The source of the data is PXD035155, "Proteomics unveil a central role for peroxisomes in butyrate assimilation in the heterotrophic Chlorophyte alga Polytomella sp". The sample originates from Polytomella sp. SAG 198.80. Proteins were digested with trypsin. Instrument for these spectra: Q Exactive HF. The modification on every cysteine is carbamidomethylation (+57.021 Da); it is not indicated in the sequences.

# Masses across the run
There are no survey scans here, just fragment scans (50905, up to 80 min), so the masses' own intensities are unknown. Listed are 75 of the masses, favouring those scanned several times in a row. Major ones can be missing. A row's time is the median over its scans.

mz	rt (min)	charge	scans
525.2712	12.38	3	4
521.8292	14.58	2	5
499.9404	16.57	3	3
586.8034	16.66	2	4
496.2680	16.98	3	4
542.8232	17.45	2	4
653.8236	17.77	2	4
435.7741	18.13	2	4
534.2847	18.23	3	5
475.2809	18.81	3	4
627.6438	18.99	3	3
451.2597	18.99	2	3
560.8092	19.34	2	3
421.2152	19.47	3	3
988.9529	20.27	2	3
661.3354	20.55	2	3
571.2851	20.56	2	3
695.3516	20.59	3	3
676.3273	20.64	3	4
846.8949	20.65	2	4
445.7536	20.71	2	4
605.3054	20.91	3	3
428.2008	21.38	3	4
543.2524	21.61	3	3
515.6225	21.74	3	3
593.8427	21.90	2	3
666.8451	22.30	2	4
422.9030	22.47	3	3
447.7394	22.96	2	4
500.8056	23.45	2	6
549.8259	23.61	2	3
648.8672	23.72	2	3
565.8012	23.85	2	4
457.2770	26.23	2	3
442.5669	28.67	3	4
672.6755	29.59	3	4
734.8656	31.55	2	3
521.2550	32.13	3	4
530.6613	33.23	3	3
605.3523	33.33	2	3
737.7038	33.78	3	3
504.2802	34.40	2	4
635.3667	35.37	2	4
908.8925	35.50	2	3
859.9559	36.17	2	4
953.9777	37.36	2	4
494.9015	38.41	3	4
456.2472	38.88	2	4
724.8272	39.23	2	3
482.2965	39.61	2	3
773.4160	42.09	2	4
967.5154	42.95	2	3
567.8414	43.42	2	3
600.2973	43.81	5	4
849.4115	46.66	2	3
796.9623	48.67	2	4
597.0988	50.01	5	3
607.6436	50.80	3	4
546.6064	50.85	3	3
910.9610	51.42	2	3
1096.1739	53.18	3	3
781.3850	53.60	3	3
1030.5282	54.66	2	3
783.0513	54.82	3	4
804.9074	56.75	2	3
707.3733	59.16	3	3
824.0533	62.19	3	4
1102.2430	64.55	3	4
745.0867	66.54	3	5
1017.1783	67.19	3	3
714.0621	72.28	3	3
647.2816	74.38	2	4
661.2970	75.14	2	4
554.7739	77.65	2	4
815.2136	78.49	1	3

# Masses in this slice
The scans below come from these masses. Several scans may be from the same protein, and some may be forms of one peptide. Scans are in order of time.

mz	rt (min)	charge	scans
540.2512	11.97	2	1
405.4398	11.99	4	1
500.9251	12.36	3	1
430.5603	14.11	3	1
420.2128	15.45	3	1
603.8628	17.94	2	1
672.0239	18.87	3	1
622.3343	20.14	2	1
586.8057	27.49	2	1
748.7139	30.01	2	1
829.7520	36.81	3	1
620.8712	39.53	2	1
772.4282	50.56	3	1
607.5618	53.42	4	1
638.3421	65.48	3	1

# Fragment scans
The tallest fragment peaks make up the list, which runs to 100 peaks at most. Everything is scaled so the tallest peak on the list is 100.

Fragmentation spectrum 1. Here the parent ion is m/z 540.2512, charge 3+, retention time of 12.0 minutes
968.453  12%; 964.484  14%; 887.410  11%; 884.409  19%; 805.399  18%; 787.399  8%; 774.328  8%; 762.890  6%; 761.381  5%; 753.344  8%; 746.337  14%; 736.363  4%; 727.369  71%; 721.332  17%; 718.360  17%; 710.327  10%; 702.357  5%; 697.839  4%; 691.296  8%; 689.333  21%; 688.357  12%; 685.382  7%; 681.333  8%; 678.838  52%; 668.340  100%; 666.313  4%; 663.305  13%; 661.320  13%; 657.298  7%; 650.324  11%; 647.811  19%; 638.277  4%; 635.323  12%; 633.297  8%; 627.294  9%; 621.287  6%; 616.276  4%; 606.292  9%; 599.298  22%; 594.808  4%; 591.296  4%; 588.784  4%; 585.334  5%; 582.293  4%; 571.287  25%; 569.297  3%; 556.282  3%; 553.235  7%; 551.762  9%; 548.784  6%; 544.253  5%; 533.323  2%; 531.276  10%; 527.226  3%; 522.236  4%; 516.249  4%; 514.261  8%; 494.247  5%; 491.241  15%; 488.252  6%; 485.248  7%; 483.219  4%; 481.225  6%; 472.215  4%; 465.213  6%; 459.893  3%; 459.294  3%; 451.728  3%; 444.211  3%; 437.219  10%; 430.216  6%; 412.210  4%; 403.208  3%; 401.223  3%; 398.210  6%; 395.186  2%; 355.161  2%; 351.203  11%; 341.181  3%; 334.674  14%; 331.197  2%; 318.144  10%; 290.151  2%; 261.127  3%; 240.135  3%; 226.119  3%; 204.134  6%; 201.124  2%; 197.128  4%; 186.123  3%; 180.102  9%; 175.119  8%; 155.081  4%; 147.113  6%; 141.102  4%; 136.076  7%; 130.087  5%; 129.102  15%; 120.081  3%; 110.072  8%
Shortlist:
#1 IM(+15.99)M(+15.99)DKYHPGYFGK (confidence 99%)
From: Large ribosomal subunit protein uL15/eL18 domain-containing protein (PPAR00522_LOCUS15664, A0A7S0VG48, Polytomella parva)
Annotated peaks: y1 +K (147.113) | y2 +G (204.134) | y3 +F (351.203) | y4 +Y (514.261) | y5 +G (571.287) | y6 +P (668.340) | y6^2+ (334.674) | y7 +H (805.399) | y9^2+ +KY (548.784) | y10^2+ +D (606.292) | b2 +IM(+15.99) (261.127) | y1-18 (129.102) | y1-17 (130.087) | y2-18 (186.123) | b2-64 (197.128) | b7-64 (887.410) | int. PGY (318.144) | int. PGYF (465.213) | int. PGYFG (522.236) | int. DKYH (544.253) | imm(H) (110.072) | imm(F) (120.081) | imm(Y) (136.076)

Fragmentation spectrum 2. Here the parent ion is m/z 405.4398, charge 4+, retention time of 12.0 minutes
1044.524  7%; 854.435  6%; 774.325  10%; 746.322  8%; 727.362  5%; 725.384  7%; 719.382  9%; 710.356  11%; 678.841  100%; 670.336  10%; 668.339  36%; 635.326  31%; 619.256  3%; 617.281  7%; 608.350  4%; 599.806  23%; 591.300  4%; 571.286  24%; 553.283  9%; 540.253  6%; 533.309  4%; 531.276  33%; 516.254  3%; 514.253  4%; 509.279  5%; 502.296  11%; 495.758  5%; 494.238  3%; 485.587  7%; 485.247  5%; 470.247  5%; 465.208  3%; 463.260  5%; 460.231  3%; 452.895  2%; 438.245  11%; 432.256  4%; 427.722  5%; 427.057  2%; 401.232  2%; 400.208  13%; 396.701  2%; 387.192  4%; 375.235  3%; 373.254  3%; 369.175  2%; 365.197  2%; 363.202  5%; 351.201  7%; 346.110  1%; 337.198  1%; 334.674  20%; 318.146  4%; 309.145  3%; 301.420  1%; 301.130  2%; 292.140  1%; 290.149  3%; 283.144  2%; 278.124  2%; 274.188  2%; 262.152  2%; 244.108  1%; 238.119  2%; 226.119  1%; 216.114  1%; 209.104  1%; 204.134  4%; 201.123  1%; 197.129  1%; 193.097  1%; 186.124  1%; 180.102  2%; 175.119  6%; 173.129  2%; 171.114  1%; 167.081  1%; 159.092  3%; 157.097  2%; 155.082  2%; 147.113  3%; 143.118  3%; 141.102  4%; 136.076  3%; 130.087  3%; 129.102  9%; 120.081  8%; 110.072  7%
The same neutral mass as scan 1, at another charge and at about the same time. The peaks in common include that scan's y1, y2, y3, y5, y6 and y6^2+.
Shortlist:
#1 IM(+15.99)M(+15.99)DKYHPGYFGK (confidence 90%)
From: Large ribosomal subunit protein uL15/eL18 domain-containing protein (PPAR00522_LOCUS15664, A0A7S0VG48, Polytomella parva)
Annotated peaks: y1 +K (147.113) | y2 +G (204.134) | y3 +F (351.201) | y5 +GY (571.286) | y6 +P (668.339) | y6^2+ (334.674) | y1-18 (129.102) | y1-17 (130.087) | y2-18 (186.124) | b2-64 (197.129) | p^3+ (540.253) | imm(H) (110.072) | imm(F) (120.081) | imm(Y) (136.076)

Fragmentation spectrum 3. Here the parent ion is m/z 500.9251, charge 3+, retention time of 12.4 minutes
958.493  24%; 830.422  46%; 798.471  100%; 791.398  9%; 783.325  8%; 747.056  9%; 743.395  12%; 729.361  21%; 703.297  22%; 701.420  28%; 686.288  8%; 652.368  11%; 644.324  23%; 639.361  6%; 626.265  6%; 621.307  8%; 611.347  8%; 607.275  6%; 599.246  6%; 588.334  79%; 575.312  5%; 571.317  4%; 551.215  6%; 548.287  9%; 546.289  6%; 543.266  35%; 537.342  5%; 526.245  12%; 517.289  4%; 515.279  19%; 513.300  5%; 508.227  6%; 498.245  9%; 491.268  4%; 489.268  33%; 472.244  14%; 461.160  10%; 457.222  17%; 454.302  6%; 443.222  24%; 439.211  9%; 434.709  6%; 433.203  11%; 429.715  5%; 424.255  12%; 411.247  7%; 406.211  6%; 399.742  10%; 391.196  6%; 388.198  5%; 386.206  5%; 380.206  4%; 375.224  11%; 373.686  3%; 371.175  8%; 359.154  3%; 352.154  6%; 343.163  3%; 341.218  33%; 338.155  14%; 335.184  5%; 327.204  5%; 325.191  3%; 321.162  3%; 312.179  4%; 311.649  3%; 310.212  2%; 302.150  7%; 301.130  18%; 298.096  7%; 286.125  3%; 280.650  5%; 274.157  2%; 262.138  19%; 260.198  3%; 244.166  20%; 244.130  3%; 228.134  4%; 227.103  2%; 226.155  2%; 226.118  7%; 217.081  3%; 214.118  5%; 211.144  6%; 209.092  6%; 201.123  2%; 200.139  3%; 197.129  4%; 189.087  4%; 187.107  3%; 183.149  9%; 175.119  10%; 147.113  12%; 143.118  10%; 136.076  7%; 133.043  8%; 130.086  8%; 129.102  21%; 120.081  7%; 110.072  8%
Shortlist:
#1 NKYHCPIVNLDK (confidence 99%)
From: Large ribosomal subunit protein uL15/eL18 domain-containing protein (PPAR00522_LOCUS15664, A0A7S0VG48, Polytomella parva)
Annotated peaks: y1 +K (147.113) | y2 +D (262.138) | y3 +L (375.224) | y4 +N (489.268) | y5 +V (588.334) | y6 +I (701.420) | y7 +P (798.471) | y7^2+ (399.742) | y8 +C (958.493) | y9^2+ +H (548.287) | b3 +NKY (406.211) | b4 +H (543.266) | b5 +C (703.297) | b5^2+ (352.154) | b7^2+ +PI (457.222) | y1-18 (129.102) | y1-17 (130.086) | y2-18 (244.130) | y4-17 (472.244) | y5-17 (571.317) | y10-17^2+ (621.307) | b2-17 (226.118) | b3-18 (388.198) | b4-17 (526.245) | b6-17 (783.325) | b8-17^2+ (498.245) | int. PI-28 (183.149) | int. NL-28 (200.139) | int. PI (211.144) | int. VN (214.118) | int. NL (228.134) | int. HC (298.096) | int. YH (301.130) | int. PIV (310.212) | int. IVN (327.204) | int. NLD (343.163) | int. CPI (371.175) | int. PIVN (424.255) | int. YHC (461.160) | int. PIVNL (537.342) | int. PIVNLD (652.368) | imm(H) (110.072) | imm(C(cam)) (133.043) | imm(Y) (136.076)

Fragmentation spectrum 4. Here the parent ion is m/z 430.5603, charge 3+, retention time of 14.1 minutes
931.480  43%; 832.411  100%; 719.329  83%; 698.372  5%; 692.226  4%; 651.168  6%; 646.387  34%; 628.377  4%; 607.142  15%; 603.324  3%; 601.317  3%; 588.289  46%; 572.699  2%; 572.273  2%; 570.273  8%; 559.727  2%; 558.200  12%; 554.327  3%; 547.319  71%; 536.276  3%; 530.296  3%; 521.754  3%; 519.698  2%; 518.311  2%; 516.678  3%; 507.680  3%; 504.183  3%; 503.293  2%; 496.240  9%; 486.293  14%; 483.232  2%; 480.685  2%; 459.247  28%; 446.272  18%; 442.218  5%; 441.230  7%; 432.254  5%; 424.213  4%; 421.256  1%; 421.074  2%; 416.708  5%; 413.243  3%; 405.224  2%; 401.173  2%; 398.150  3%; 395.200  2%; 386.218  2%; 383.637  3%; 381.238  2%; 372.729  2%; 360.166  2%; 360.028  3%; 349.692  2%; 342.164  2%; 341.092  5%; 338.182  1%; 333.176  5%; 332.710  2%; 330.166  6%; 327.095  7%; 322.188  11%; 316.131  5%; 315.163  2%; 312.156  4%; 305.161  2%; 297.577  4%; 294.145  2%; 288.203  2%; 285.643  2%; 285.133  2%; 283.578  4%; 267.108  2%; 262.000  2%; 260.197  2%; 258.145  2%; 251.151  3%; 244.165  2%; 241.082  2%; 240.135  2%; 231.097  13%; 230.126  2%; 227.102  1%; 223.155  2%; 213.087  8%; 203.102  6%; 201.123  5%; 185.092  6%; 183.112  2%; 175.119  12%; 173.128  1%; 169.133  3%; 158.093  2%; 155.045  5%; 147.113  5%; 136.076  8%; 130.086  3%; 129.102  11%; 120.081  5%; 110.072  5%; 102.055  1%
Shortlist:
#1 TVEKGQEKGEGK (confidence 95%)
From: Uncharacterized protein (PPAR00522_LOCUS17310, A0A7S0YKS9, Polytomella parva)
Annotated peaks: y1 +K (147.113) | y3 +EG (333.176) | y8 (832.411) | y8^2+ (416.708) | b2 +TV (201.123) | b3 +E (330.166) | b5^2+ +KG (258.145) | y1-18 (129.102) | y1-17 (130.086) | y3-18 (315.163) | y10-18^2+ (536.276) | b2-18 (183.112) | b3-18 (312.156) | b4-17 (441.230) | a2 (173.128) | imm(E) (102.055)

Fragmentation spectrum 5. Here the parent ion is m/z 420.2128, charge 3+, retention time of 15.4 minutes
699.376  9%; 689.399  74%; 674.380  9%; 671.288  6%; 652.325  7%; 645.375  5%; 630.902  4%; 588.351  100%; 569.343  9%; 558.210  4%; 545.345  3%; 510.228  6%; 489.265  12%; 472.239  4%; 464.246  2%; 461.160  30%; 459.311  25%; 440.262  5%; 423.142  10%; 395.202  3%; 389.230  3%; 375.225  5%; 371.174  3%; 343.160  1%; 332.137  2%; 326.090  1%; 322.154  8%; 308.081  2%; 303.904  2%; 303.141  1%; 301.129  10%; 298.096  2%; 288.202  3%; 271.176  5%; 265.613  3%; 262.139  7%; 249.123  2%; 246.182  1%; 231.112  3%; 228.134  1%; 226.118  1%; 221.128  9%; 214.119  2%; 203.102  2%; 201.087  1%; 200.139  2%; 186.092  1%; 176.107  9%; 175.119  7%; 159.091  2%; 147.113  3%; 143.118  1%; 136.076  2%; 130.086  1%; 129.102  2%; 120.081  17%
Relative to scan 3, this peptide measures about 242.14 Da lighter. The peaks in common include that scan's y1, y2, y3 and y4. Moved by the same mass: that scan's b4 to 301.129 (b2 here), b5 to 461.160 (b3 here).
Shortlist:
#1 YHCPIVNLDK (confidence 99%)
From: Large ribosomal subunit protein uL15/eL18 domain-containing protein (PPAR00522_LOCUS15664, A0A7S0VG48, Polytomella parva)
Annotated peaks: y1 +K (147.113) | y2 +D (262.139) | y3 +L (375.225) | y4 +N (489.265) | b2 +YH (301.129) | b3 +C (461.160) | b4 +P (558.210) | b5 +I (671.288) | y1-18 (129.102) | y1-17 (130.086) | y4-17 (472.239) | imm(Y) (136.076)

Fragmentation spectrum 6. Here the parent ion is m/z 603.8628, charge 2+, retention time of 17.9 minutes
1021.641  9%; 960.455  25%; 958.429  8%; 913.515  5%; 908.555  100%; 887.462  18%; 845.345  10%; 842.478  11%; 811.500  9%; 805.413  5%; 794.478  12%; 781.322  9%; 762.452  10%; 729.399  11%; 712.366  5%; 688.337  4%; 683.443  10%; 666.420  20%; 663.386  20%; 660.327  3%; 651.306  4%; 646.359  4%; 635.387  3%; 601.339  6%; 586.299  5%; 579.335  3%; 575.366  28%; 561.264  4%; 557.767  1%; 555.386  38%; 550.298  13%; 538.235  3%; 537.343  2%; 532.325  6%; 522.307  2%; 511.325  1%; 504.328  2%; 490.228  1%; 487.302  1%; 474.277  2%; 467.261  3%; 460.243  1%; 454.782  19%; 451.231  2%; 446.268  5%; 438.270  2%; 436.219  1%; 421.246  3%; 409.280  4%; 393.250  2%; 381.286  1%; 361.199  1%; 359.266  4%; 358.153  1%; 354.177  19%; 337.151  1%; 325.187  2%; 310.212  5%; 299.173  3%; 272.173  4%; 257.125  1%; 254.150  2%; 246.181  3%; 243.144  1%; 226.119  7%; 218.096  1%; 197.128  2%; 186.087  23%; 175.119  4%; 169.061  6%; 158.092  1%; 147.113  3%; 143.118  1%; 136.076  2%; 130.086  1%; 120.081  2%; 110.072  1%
Shortlist:
#1 GQLPQQPVIVK (confidence 99%)
From: Large ribosomal subunit protein uL15/eL18 domain-containing protein (PPAR00522_LOCUS15664, A0A7S0VG48, Polytomella parva)
Annotated peaks: y1 +K (147.113) | y2 +V (246.181) | y3 +I (359.266) | y5 +PV (555.386) | y6 +Q (683.443) | y7 +Q (811.500) | y8 +P (908.555) | y8^2+ (454.782) | y9 +L (1021.641) | y9^2+ (511.325) | b2 +GQ (186.087) | b3 +L (299.173) | y1-17 (130.086) | y6-17 (666.420) | y7-17 (794.478) | y8-17^2+ (446.268) | b2-17 (169.061) | a2 (158.092) | int. PV (197.128) | int. PQ (226.119) | int. QQ (257.125) | int. PVI (310.212) | int. QPV (325.187) | int. PQQ (354.177) | int. PVIV (409.280) | int. QPVI (438.270) | int. PQQP (451.231) | int. QLPQ (467.261) | int. PQQPV (550.298) | int. PQQPVI (663.386)

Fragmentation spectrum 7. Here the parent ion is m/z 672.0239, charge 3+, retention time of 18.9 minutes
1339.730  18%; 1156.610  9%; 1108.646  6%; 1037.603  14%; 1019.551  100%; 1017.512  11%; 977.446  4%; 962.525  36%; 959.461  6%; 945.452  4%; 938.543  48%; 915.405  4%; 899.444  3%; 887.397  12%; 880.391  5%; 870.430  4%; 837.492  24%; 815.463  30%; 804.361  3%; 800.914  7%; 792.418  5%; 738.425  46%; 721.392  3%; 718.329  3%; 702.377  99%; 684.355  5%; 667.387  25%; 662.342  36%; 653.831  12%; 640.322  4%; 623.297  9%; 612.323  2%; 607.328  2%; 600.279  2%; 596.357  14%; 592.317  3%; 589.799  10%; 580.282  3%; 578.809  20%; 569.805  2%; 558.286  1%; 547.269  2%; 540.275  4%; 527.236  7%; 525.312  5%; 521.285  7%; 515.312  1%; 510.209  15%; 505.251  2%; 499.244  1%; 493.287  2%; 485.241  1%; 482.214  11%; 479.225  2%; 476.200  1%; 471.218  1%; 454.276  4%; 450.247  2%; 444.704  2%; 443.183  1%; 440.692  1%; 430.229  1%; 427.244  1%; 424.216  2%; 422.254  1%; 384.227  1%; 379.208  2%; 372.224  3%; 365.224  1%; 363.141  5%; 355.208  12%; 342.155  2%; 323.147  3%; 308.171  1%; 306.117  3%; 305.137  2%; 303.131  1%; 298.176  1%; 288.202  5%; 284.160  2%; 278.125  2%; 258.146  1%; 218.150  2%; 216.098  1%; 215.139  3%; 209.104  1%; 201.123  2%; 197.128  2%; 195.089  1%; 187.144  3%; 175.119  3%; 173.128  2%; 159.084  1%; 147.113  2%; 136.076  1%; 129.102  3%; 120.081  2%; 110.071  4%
Shortlist:
#1 LTSSASQSGSAVTVAAAAVHAK (confidence 99%)
From: Uncharacterized protein (PPAR00522_LOCUS296, A0A7S0YD35, Polytomella parva)
Annotated peaks: y1 +K (147.113) | y2 +A (218.150) | y3 +H (355.208) | y4 +V (454.276) | y5 +A (525.312) | y6 +A (596.357) | y7 +A (667.387) | y8 +A (738.425) | y9 +V (837.492) | y10 +T (938.543) | y11 +V (1037.603) | y12 +A (1108.646) | y15 +SGS (1339.730) | b2 +LT (215.139) | b6 (547.269) | b11 (977.446) | y1-18 (129.102) | y2-17 (201.123) | y8-17 (721.392) | b2-18 (197.128) | b3-18 (284.160) | a2 (187.144) | int. GSA (216.098) | int. SAV (258.146) | int. SQS (303.131) | int. AVH (308.171) | int. AAVH (379.208) | imm(H) (110.071)

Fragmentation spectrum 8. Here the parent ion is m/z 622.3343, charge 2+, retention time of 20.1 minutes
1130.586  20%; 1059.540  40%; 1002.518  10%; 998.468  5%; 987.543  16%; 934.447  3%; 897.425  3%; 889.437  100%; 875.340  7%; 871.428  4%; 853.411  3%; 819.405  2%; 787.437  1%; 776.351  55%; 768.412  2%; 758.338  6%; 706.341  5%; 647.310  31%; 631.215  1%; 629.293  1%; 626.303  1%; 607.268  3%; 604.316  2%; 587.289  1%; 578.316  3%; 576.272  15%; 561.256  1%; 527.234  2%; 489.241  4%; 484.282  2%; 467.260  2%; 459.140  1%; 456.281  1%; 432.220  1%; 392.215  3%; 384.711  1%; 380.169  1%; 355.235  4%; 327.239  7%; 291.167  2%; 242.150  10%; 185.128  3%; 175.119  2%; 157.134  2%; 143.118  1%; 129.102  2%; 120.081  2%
Shortlist:
#1 IAGILEASGGAER (confidence 99%)
From: Uncharacterized protein (PPAR00522_LOCUS17258, A0A7S0VE84, Polytomella parva)
Annotated peaks: y1 +R (175.119) | y4 +GAE (432.220) | y5 +G (489.241) | y6 +S (576.272) | y7 +A (647.310) | y8 +E (776.351) | y9 +L (889.437) | y10 +I (1002.518) | y11 +G (1059.540) | y12 +A (1130.586) | b2 +IA (185.128) | b3 +G (242.150) | b4 +I (355.235) | y7-18 (629.293) | y8-18 (758.338) | y8-17^2+ (380.169) | y9-18 (871.428) | a2 (157.134) | a4 (327.239)

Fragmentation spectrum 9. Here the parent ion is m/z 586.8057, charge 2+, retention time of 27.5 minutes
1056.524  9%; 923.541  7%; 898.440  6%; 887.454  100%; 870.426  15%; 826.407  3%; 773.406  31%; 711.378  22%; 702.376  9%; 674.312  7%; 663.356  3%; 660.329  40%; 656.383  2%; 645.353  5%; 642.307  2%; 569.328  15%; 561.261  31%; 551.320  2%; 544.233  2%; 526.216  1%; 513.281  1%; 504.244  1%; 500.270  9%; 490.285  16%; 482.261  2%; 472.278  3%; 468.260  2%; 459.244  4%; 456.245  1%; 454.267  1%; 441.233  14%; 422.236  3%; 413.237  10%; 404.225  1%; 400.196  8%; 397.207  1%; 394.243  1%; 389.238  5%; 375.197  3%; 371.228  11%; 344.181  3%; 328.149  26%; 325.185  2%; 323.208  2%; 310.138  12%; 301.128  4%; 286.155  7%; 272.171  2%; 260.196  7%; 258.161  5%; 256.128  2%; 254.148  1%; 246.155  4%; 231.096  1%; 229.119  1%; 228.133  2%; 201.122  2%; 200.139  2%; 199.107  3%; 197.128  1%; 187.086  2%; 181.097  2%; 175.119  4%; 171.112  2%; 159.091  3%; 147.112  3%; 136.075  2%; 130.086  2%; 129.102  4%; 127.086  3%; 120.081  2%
Shortlist:
#1 VWNLVGEEAR (confidence 99%)
From: a variant or close relative of Large ribosomal subunit protein uL15/eL18 domain-containing protein (PPAR00522_LOCUS15664, A0A7S0VG48, Polytomella parva)
Annotated peaks: y1 +R (175.119) | y2 +A (246.155) | y3 +E (375.197) | y4 +E (504.244) | y5 +G (561.261) | y6 +V (660.329) | y7 +L (773.406) | y8 +N (887.454) | b2 +VW (286.155) | b3 +N (400.196) | b4 +L (513.281) | y5-17 (544.233) | y8-17 (870.426) | a2 (258.161) | int. NL-28 (200.139) | int. NL (228.133) | int. WN (301.128) | imm(W) (159.091)

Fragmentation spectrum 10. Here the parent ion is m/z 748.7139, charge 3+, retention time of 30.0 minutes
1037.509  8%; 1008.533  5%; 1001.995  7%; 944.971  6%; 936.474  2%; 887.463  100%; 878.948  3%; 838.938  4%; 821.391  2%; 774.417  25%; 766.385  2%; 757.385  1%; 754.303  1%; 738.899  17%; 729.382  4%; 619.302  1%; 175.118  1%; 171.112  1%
Shortlist:
#1 VAANDPEAPTNRPAIFLYER (confidence 90%)
From: ELP1 first N-terminal beta-propeller domain-containing protein (PPAR00522_LOCUS18207, A0A7S0VCW6, Polytomella parva)
Annotated peaks: y1 +R (175.118) | y12^2+ (738.899) | y13^2+ +A (774.417) | y14^2+ +E (838.938) | y15^2+ +P (887.463) | y16^2+ +D (944.971) | y17^2+ +N (1001.995) | y18^2+ +A (1037.509) | b2 +VA (171.112) | y15-17^2+ (878.948)

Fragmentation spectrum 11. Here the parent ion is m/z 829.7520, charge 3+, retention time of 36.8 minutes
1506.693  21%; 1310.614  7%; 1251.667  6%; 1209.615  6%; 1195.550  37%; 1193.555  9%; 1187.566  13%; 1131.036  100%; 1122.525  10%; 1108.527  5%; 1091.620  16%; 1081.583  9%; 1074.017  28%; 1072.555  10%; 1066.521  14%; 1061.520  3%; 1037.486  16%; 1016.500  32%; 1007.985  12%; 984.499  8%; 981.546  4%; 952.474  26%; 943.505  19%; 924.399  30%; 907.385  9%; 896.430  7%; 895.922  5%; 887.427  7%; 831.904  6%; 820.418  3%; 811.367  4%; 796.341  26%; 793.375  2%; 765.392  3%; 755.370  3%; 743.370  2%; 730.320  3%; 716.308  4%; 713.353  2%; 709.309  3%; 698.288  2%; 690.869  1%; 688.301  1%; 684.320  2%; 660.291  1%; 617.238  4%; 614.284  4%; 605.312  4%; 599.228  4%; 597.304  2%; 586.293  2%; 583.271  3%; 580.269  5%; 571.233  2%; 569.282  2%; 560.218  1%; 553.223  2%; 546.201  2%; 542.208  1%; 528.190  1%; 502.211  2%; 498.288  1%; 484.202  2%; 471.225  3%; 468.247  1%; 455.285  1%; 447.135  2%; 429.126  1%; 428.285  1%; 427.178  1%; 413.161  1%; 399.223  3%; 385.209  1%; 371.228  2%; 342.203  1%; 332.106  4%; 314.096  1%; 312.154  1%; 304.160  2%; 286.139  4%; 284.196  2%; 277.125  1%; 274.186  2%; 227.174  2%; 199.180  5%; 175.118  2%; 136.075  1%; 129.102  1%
Shortlist:
#1 LLNDQLQRPVDSALQSEFEER (confidence 99%)
From: Uncharacterized protein (PPAR00522_LOCUS296, A0A7S0YD35, Polytomella parva)
Annotated peaks: y1 +R (175.118) | y2 +E (304.160) | y4 +FE (580.269) | y5 +E (709.309) | y6 +S (796.341) | y7 +Q (924.399) | y8 +L (1037.486) | y9 +A (1108.527) | y10 +S (1195.550) | y13 +PVD (1506.693) | y14^2+ +R (831.904) | y15^2+ +Q (895.922) | y16^2+ +L (952.474) | y17^2+ +Q (1016.500) | y18^2+ +D (1074.017) | y19^2+ +N (1131.036) | y20^2+ +L (1187.566) | b2 +LL (227.174) | b8 (981.546) | y7-17 (907.385) | y15-17^2+ (887.427) | y17-17^2+ (1007.985) | y19-17^2+ (1122.525) | a2 (199.180) | int. PVD (312.154) | y15^2+ 13C (896.430)

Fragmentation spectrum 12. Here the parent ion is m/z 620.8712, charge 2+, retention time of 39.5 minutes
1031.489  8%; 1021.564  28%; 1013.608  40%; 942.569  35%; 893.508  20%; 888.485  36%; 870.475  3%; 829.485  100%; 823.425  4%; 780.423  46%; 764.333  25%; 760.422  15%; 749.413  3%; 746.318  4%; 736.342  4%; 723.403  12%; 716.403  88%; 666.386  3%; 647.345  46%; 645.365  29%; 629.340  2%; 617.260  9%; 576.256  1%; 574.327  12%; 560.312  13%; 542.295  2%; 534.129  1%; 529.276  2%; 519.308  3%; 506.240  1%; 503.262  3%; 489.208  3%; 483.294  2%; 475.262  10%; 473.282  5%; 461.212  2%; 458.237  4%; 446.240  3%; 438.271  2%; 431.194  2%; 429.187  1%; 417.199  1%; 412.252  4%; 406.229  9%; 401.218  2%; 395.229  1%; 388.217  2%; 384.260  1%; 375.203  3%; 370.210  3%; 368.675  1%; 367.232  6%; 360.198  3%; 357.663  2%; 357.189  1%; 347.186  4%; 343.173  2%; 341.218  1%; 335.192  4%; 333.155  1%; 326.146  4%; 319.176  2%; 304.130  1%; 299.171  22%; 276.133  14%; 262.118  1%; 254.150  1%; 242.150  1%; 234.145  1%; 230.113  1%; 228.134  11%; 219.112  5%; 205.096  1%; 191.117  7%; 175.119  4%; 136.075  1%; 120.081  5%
Shortlist:
#1 LNALLAAVTQAR (confidence 99%)
From: Uncharacterized protein (PPAR00522_LOCUS17258, A0A7S0VE84, Polytomella parva)
Annotated peaks: y1 +R (175.119) | y4 +TQA (475.262) | y5 +V (574.327) | y6 +A (645.365) | y7 +A (716.403) | y8 +L (829.485) | y9 +L (942.569) | y10 +A (1013.608) | b2 +LN (228.134) | b3 +A (299.171) | b4 +L (412.252) | y3-17 (357.189) | y4-17 (458.237) | b4-17 (395.229) | a4 (384.260) | int. TQ (230.113) | int. AAV (242.150)
Probable second peptide in the scan: STHYQFPIGAISSIANR/3 at m/z 621.32, with b3 (326.146) | y3 (360.198) | y4 (473.282) | b4 (489.208) | y5 (560.312) | y6 (647.345) | b6 (764.333) | y9 (888.485) | b9 (1031.489)

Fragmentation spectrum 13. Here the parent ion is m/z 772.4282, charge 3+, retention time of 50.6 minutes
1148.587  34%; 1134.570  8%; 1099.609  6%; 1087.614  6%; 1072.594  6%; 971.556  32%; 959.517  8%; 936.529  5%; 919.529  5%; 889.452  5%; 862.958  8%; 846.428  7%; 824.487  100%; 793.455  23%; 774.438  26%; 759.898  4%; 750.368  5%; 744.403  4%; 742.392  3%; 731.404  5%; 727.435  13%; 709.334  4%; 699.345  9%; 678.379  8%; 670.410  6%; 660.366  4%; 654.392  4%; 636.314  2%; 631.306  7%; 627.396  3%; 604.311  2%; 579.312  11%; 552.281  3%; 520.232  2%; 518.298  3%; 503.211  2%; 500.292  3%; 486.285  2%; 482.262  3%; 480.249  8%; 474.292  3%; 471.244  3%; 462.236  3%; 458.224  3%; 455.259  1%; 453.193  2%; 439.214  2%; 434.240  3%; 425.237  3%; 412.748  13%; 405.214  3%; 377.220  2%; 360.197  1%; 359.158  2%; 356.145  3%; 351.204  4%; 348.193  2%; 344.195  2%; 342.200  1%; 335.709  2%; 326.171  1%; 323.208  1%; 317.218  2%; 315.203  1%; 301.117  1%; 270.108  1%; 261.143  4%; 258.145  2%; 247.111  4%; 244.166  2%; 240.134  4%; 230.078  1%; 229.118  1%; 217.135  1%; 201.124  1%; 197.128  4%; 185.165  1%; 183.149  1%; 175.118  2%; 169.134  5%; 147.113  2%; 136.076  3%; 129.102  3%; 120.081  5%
Shortlist:
#1 GTVFIKFPEEPVFPGPVEVVK (confidence 99%)
From: THUMP domain-containing protein (PPAR00522_LOCUS15316, A0A7S0YPJ8, Polytomella parva)
Annotated peaks: y1 +K (147.113) | y4 +EVV (474.292) | y6 +PV (670.410) | y6^2+ (335.709) | y7 +G (727.435) | y8 +P (824.487) | y8^2+ (412.748) | y9 +F (971.556) | y9^2+ (486.285) | b3 +GTV (258.145) | b4 +F (405.214) | b5 +I (518.298) | b7 +KF (793.455) | y1-18 (129.102) | b3-18 (240.134) | b5-18 (500.292) | b16-18^2+ (862.958) | a4 (377.220) | int. PV-28 (169.134) | int. PV (197.128) | int. TV (201.124) | int. VE (229.118) | int. EPV (326.171) | int. PVF (344.195) | int. TVF (348.193) | int. PGPV (351.204) | int. PEE (356.145) | int. PVEV (425.237) | int. FPEE (503.211) | int. PGPVEV (579.312) | imm(F) (120.081)

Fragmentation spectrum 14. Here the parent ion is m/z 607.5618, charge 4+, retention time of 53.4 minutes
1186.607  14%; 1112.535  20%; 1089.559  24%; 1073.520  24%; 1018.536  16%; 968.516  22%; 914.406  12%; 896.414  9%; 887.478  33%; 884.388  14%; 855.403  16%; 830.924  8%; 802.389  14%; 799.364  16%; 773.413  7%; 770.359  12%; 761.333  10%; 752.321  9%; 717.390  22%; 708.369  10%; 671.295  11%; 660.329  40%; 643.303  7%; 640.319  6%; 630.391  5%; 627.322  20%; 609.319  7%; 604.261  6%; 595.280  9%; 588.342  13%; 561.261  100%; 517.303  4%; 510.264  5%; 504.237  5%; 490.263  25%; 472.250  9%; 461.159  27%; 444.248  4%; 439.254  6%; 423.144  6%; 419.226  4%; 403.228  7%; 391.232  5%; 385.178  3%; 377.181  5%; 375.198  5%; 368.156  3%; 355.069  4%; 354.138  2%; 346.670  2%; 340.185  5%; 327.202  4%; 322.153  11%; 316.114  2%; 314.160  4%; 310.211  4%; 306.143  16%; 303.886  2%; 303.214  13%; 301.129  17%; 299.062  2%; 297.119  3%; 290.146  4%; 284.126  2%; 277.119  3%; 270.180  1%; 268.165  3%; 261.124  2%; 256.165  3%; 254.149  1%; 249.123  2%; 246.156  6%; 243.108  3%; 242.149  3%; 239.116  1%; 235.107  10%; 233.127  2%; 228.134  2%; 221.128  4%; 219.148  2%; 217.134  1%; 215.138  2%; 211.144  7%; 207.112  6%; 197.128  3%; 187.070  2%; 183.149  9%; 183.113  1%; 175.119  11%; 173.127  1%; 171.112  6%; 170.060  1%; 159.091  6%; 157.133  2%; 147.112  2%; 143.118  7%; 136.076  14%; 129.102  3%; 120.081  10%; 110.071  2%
Shortlist:
#1 YHCPIVNLDKLWNLVGEEAR as its M+1 isotope (confidence 95%)
From: Large ribosomal subunit protein uL15/eL18 domain-containing protein (PPAR00522_LOCUS15664, A0A7S0VG48, Polytomella parva)
Annotated peaks: y1 +R (175.119) | y2 +A (246.156) | y3 +E (375.198) | y4 +E (504.237) | y5 +G (561.261) | y6 +V (660.329) | y7 +L (773.413) | b2 +YH (301.129) | b3 +C (461.159) | b5 +PI (671.295) | b6 +V (770.359) | y6-17 (643.303) | y6-17^2+ (322.153) | int. LVG (270.180) | int. PIV (310.211) | int. GEE (316.114) | int. IVN (327.202) | imm(H) (110.071) | imm(Y) (136.076) | imm(W) (159.091)

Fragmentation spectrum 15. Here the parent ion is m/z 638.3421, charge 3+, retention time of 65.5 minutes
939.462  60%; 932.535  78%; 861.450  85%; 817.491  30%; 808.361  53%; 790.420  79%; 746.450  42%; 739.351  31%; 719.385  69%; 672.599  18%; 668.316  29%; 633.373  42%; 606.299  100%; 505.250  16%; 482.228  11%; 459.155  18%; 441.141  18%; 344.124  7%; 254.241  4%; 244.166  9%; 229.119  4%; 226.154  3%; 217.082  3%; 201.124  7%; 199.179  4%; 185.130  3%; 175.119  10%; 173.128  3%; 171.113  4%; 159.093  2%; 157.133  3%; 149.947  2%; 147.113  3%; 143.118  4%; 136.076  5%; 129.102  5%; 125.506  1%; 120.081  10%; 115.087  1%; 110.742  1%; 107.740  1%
Shortlist:
#1 APNAQWASLLAALTCGLR (confidence 99%)
From: Uncharacterized protein (PPAR00522_LOCUS17258, A0A7S0VE84, Polytomella parva)
Annotated peaks: y1 +R (175.119) | y4 +CGL (505.250) | y5 +T (606.299) | y6 +L (719.385) | y7 +A (790.420) | y8 +A (861.450) | b5 (482.228) | b6 +W (668.316) | b7 +A (739.351) | b9 +SL (939.462) | b8-18 (808.361) | int. GL-28 (143.118) | int. GL (171.113) | int. SL-28 (173.128) | int. SL (201.124) | imm(W) (159.093)

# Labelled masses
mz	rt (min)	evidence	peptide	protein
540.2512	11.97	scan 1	IM(+15.99)M(+15.99)DKYHPGYFGK	Large ribosomal subunit protein uL15/eL18 domain-containing protein (A0A7S0VG48)
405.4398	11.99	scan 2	IM(+15.99)M(+15.99)DKYHPGYFGK	Large ribosomal subunit protein uL15/eL18 domain-containing protein (A0A7S0VG48)
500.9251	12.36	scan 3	NKYHCPIVNLDK	Large ribosomal subunit protein uL15/eL18 domain-containing protein (A0A7S0VG48)
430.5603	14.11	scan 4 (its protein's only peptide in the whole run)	TVEKGQEKGEGK	Uncharacterized protein (A0A7S0YKS9) (rests on one peptide)
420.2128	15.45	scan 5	YHCPIVNLDK	Large ribosomal subunit protein uL15/eL18 domain-containing protein (A0A7S0VG48)
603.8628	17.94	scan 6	GQLPQQPVIVK	Large ribosomal subunit protein uL15/eL18 domain-containing protein (A0A7S0VG48)
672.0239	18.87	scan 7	LTSSASQSGSAVTVAAAAVHAK	Uncharacterized protein (A0A7S0YD35)
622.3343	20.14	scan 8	IAGILEASGGAER	Uncharacterized protein (A0A7S0VE84)
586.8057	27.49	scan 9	VWNLVGEEAR	a variant or close relative of Large ribosomal subunit protein uL15/eL18 domain-containing protein (A0A7S0VG48)
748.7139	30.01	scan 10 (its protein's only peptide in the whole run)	VAANDPEAPTNRPAIFLYER	ELP1 first N-terminal beta-propeller domain-containing protein (A0A7S0VCW6) (rests on one peptide)
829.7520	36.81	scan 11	LLNDQLQRPVDSALQSEFEER	Uncharacterized protein (A0A7S0YD35)
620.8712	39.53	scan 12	LNALLAAVTQAR	Uncharacterized protein (A0A7S0VE84)
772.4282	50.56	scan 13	GTVFIKFPEEPVFPGPVEVVK	THUMP domain-containing protein (A0A7S0YPJ8)
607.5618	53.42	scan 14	YHCPIVNLDKLWNLVGEEAR as its M+1 isotope	Large ribosomal subunit protein uL15/eL18 domain-containing protein (A0A7S0VG48)
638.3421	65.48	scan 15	APNAQWASLLAALTCGLR	Uncharacterized protein (A0A7S0VE84)

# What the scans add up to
- Scans 1, 2, 3, 5, 6, 9 and 14: 6 peptides of Large ribosomal subunit protein uL15/eL18 domain-containing protein (PPAR00522_LOCUS15664, A0A7S0VG48, Polytomella parva) or of its close relatives.
- Scans 7 and 11: 2 peptides of Uncharacterized protein (PPAR00522_LOCUS296, A0A7S0YD35, Polytomella parva). These scans cover residues 158-179 and 332-352 of its 487 residues.
- Scans 8, 12 and 15: 3 peptides of Uncharacterized protein (PPAR00522_LOCUS17258, A0A7S0VE84, Polytomella parva). These scans cover residues 13-24, 68-80 and 84-101 of its 111 residues.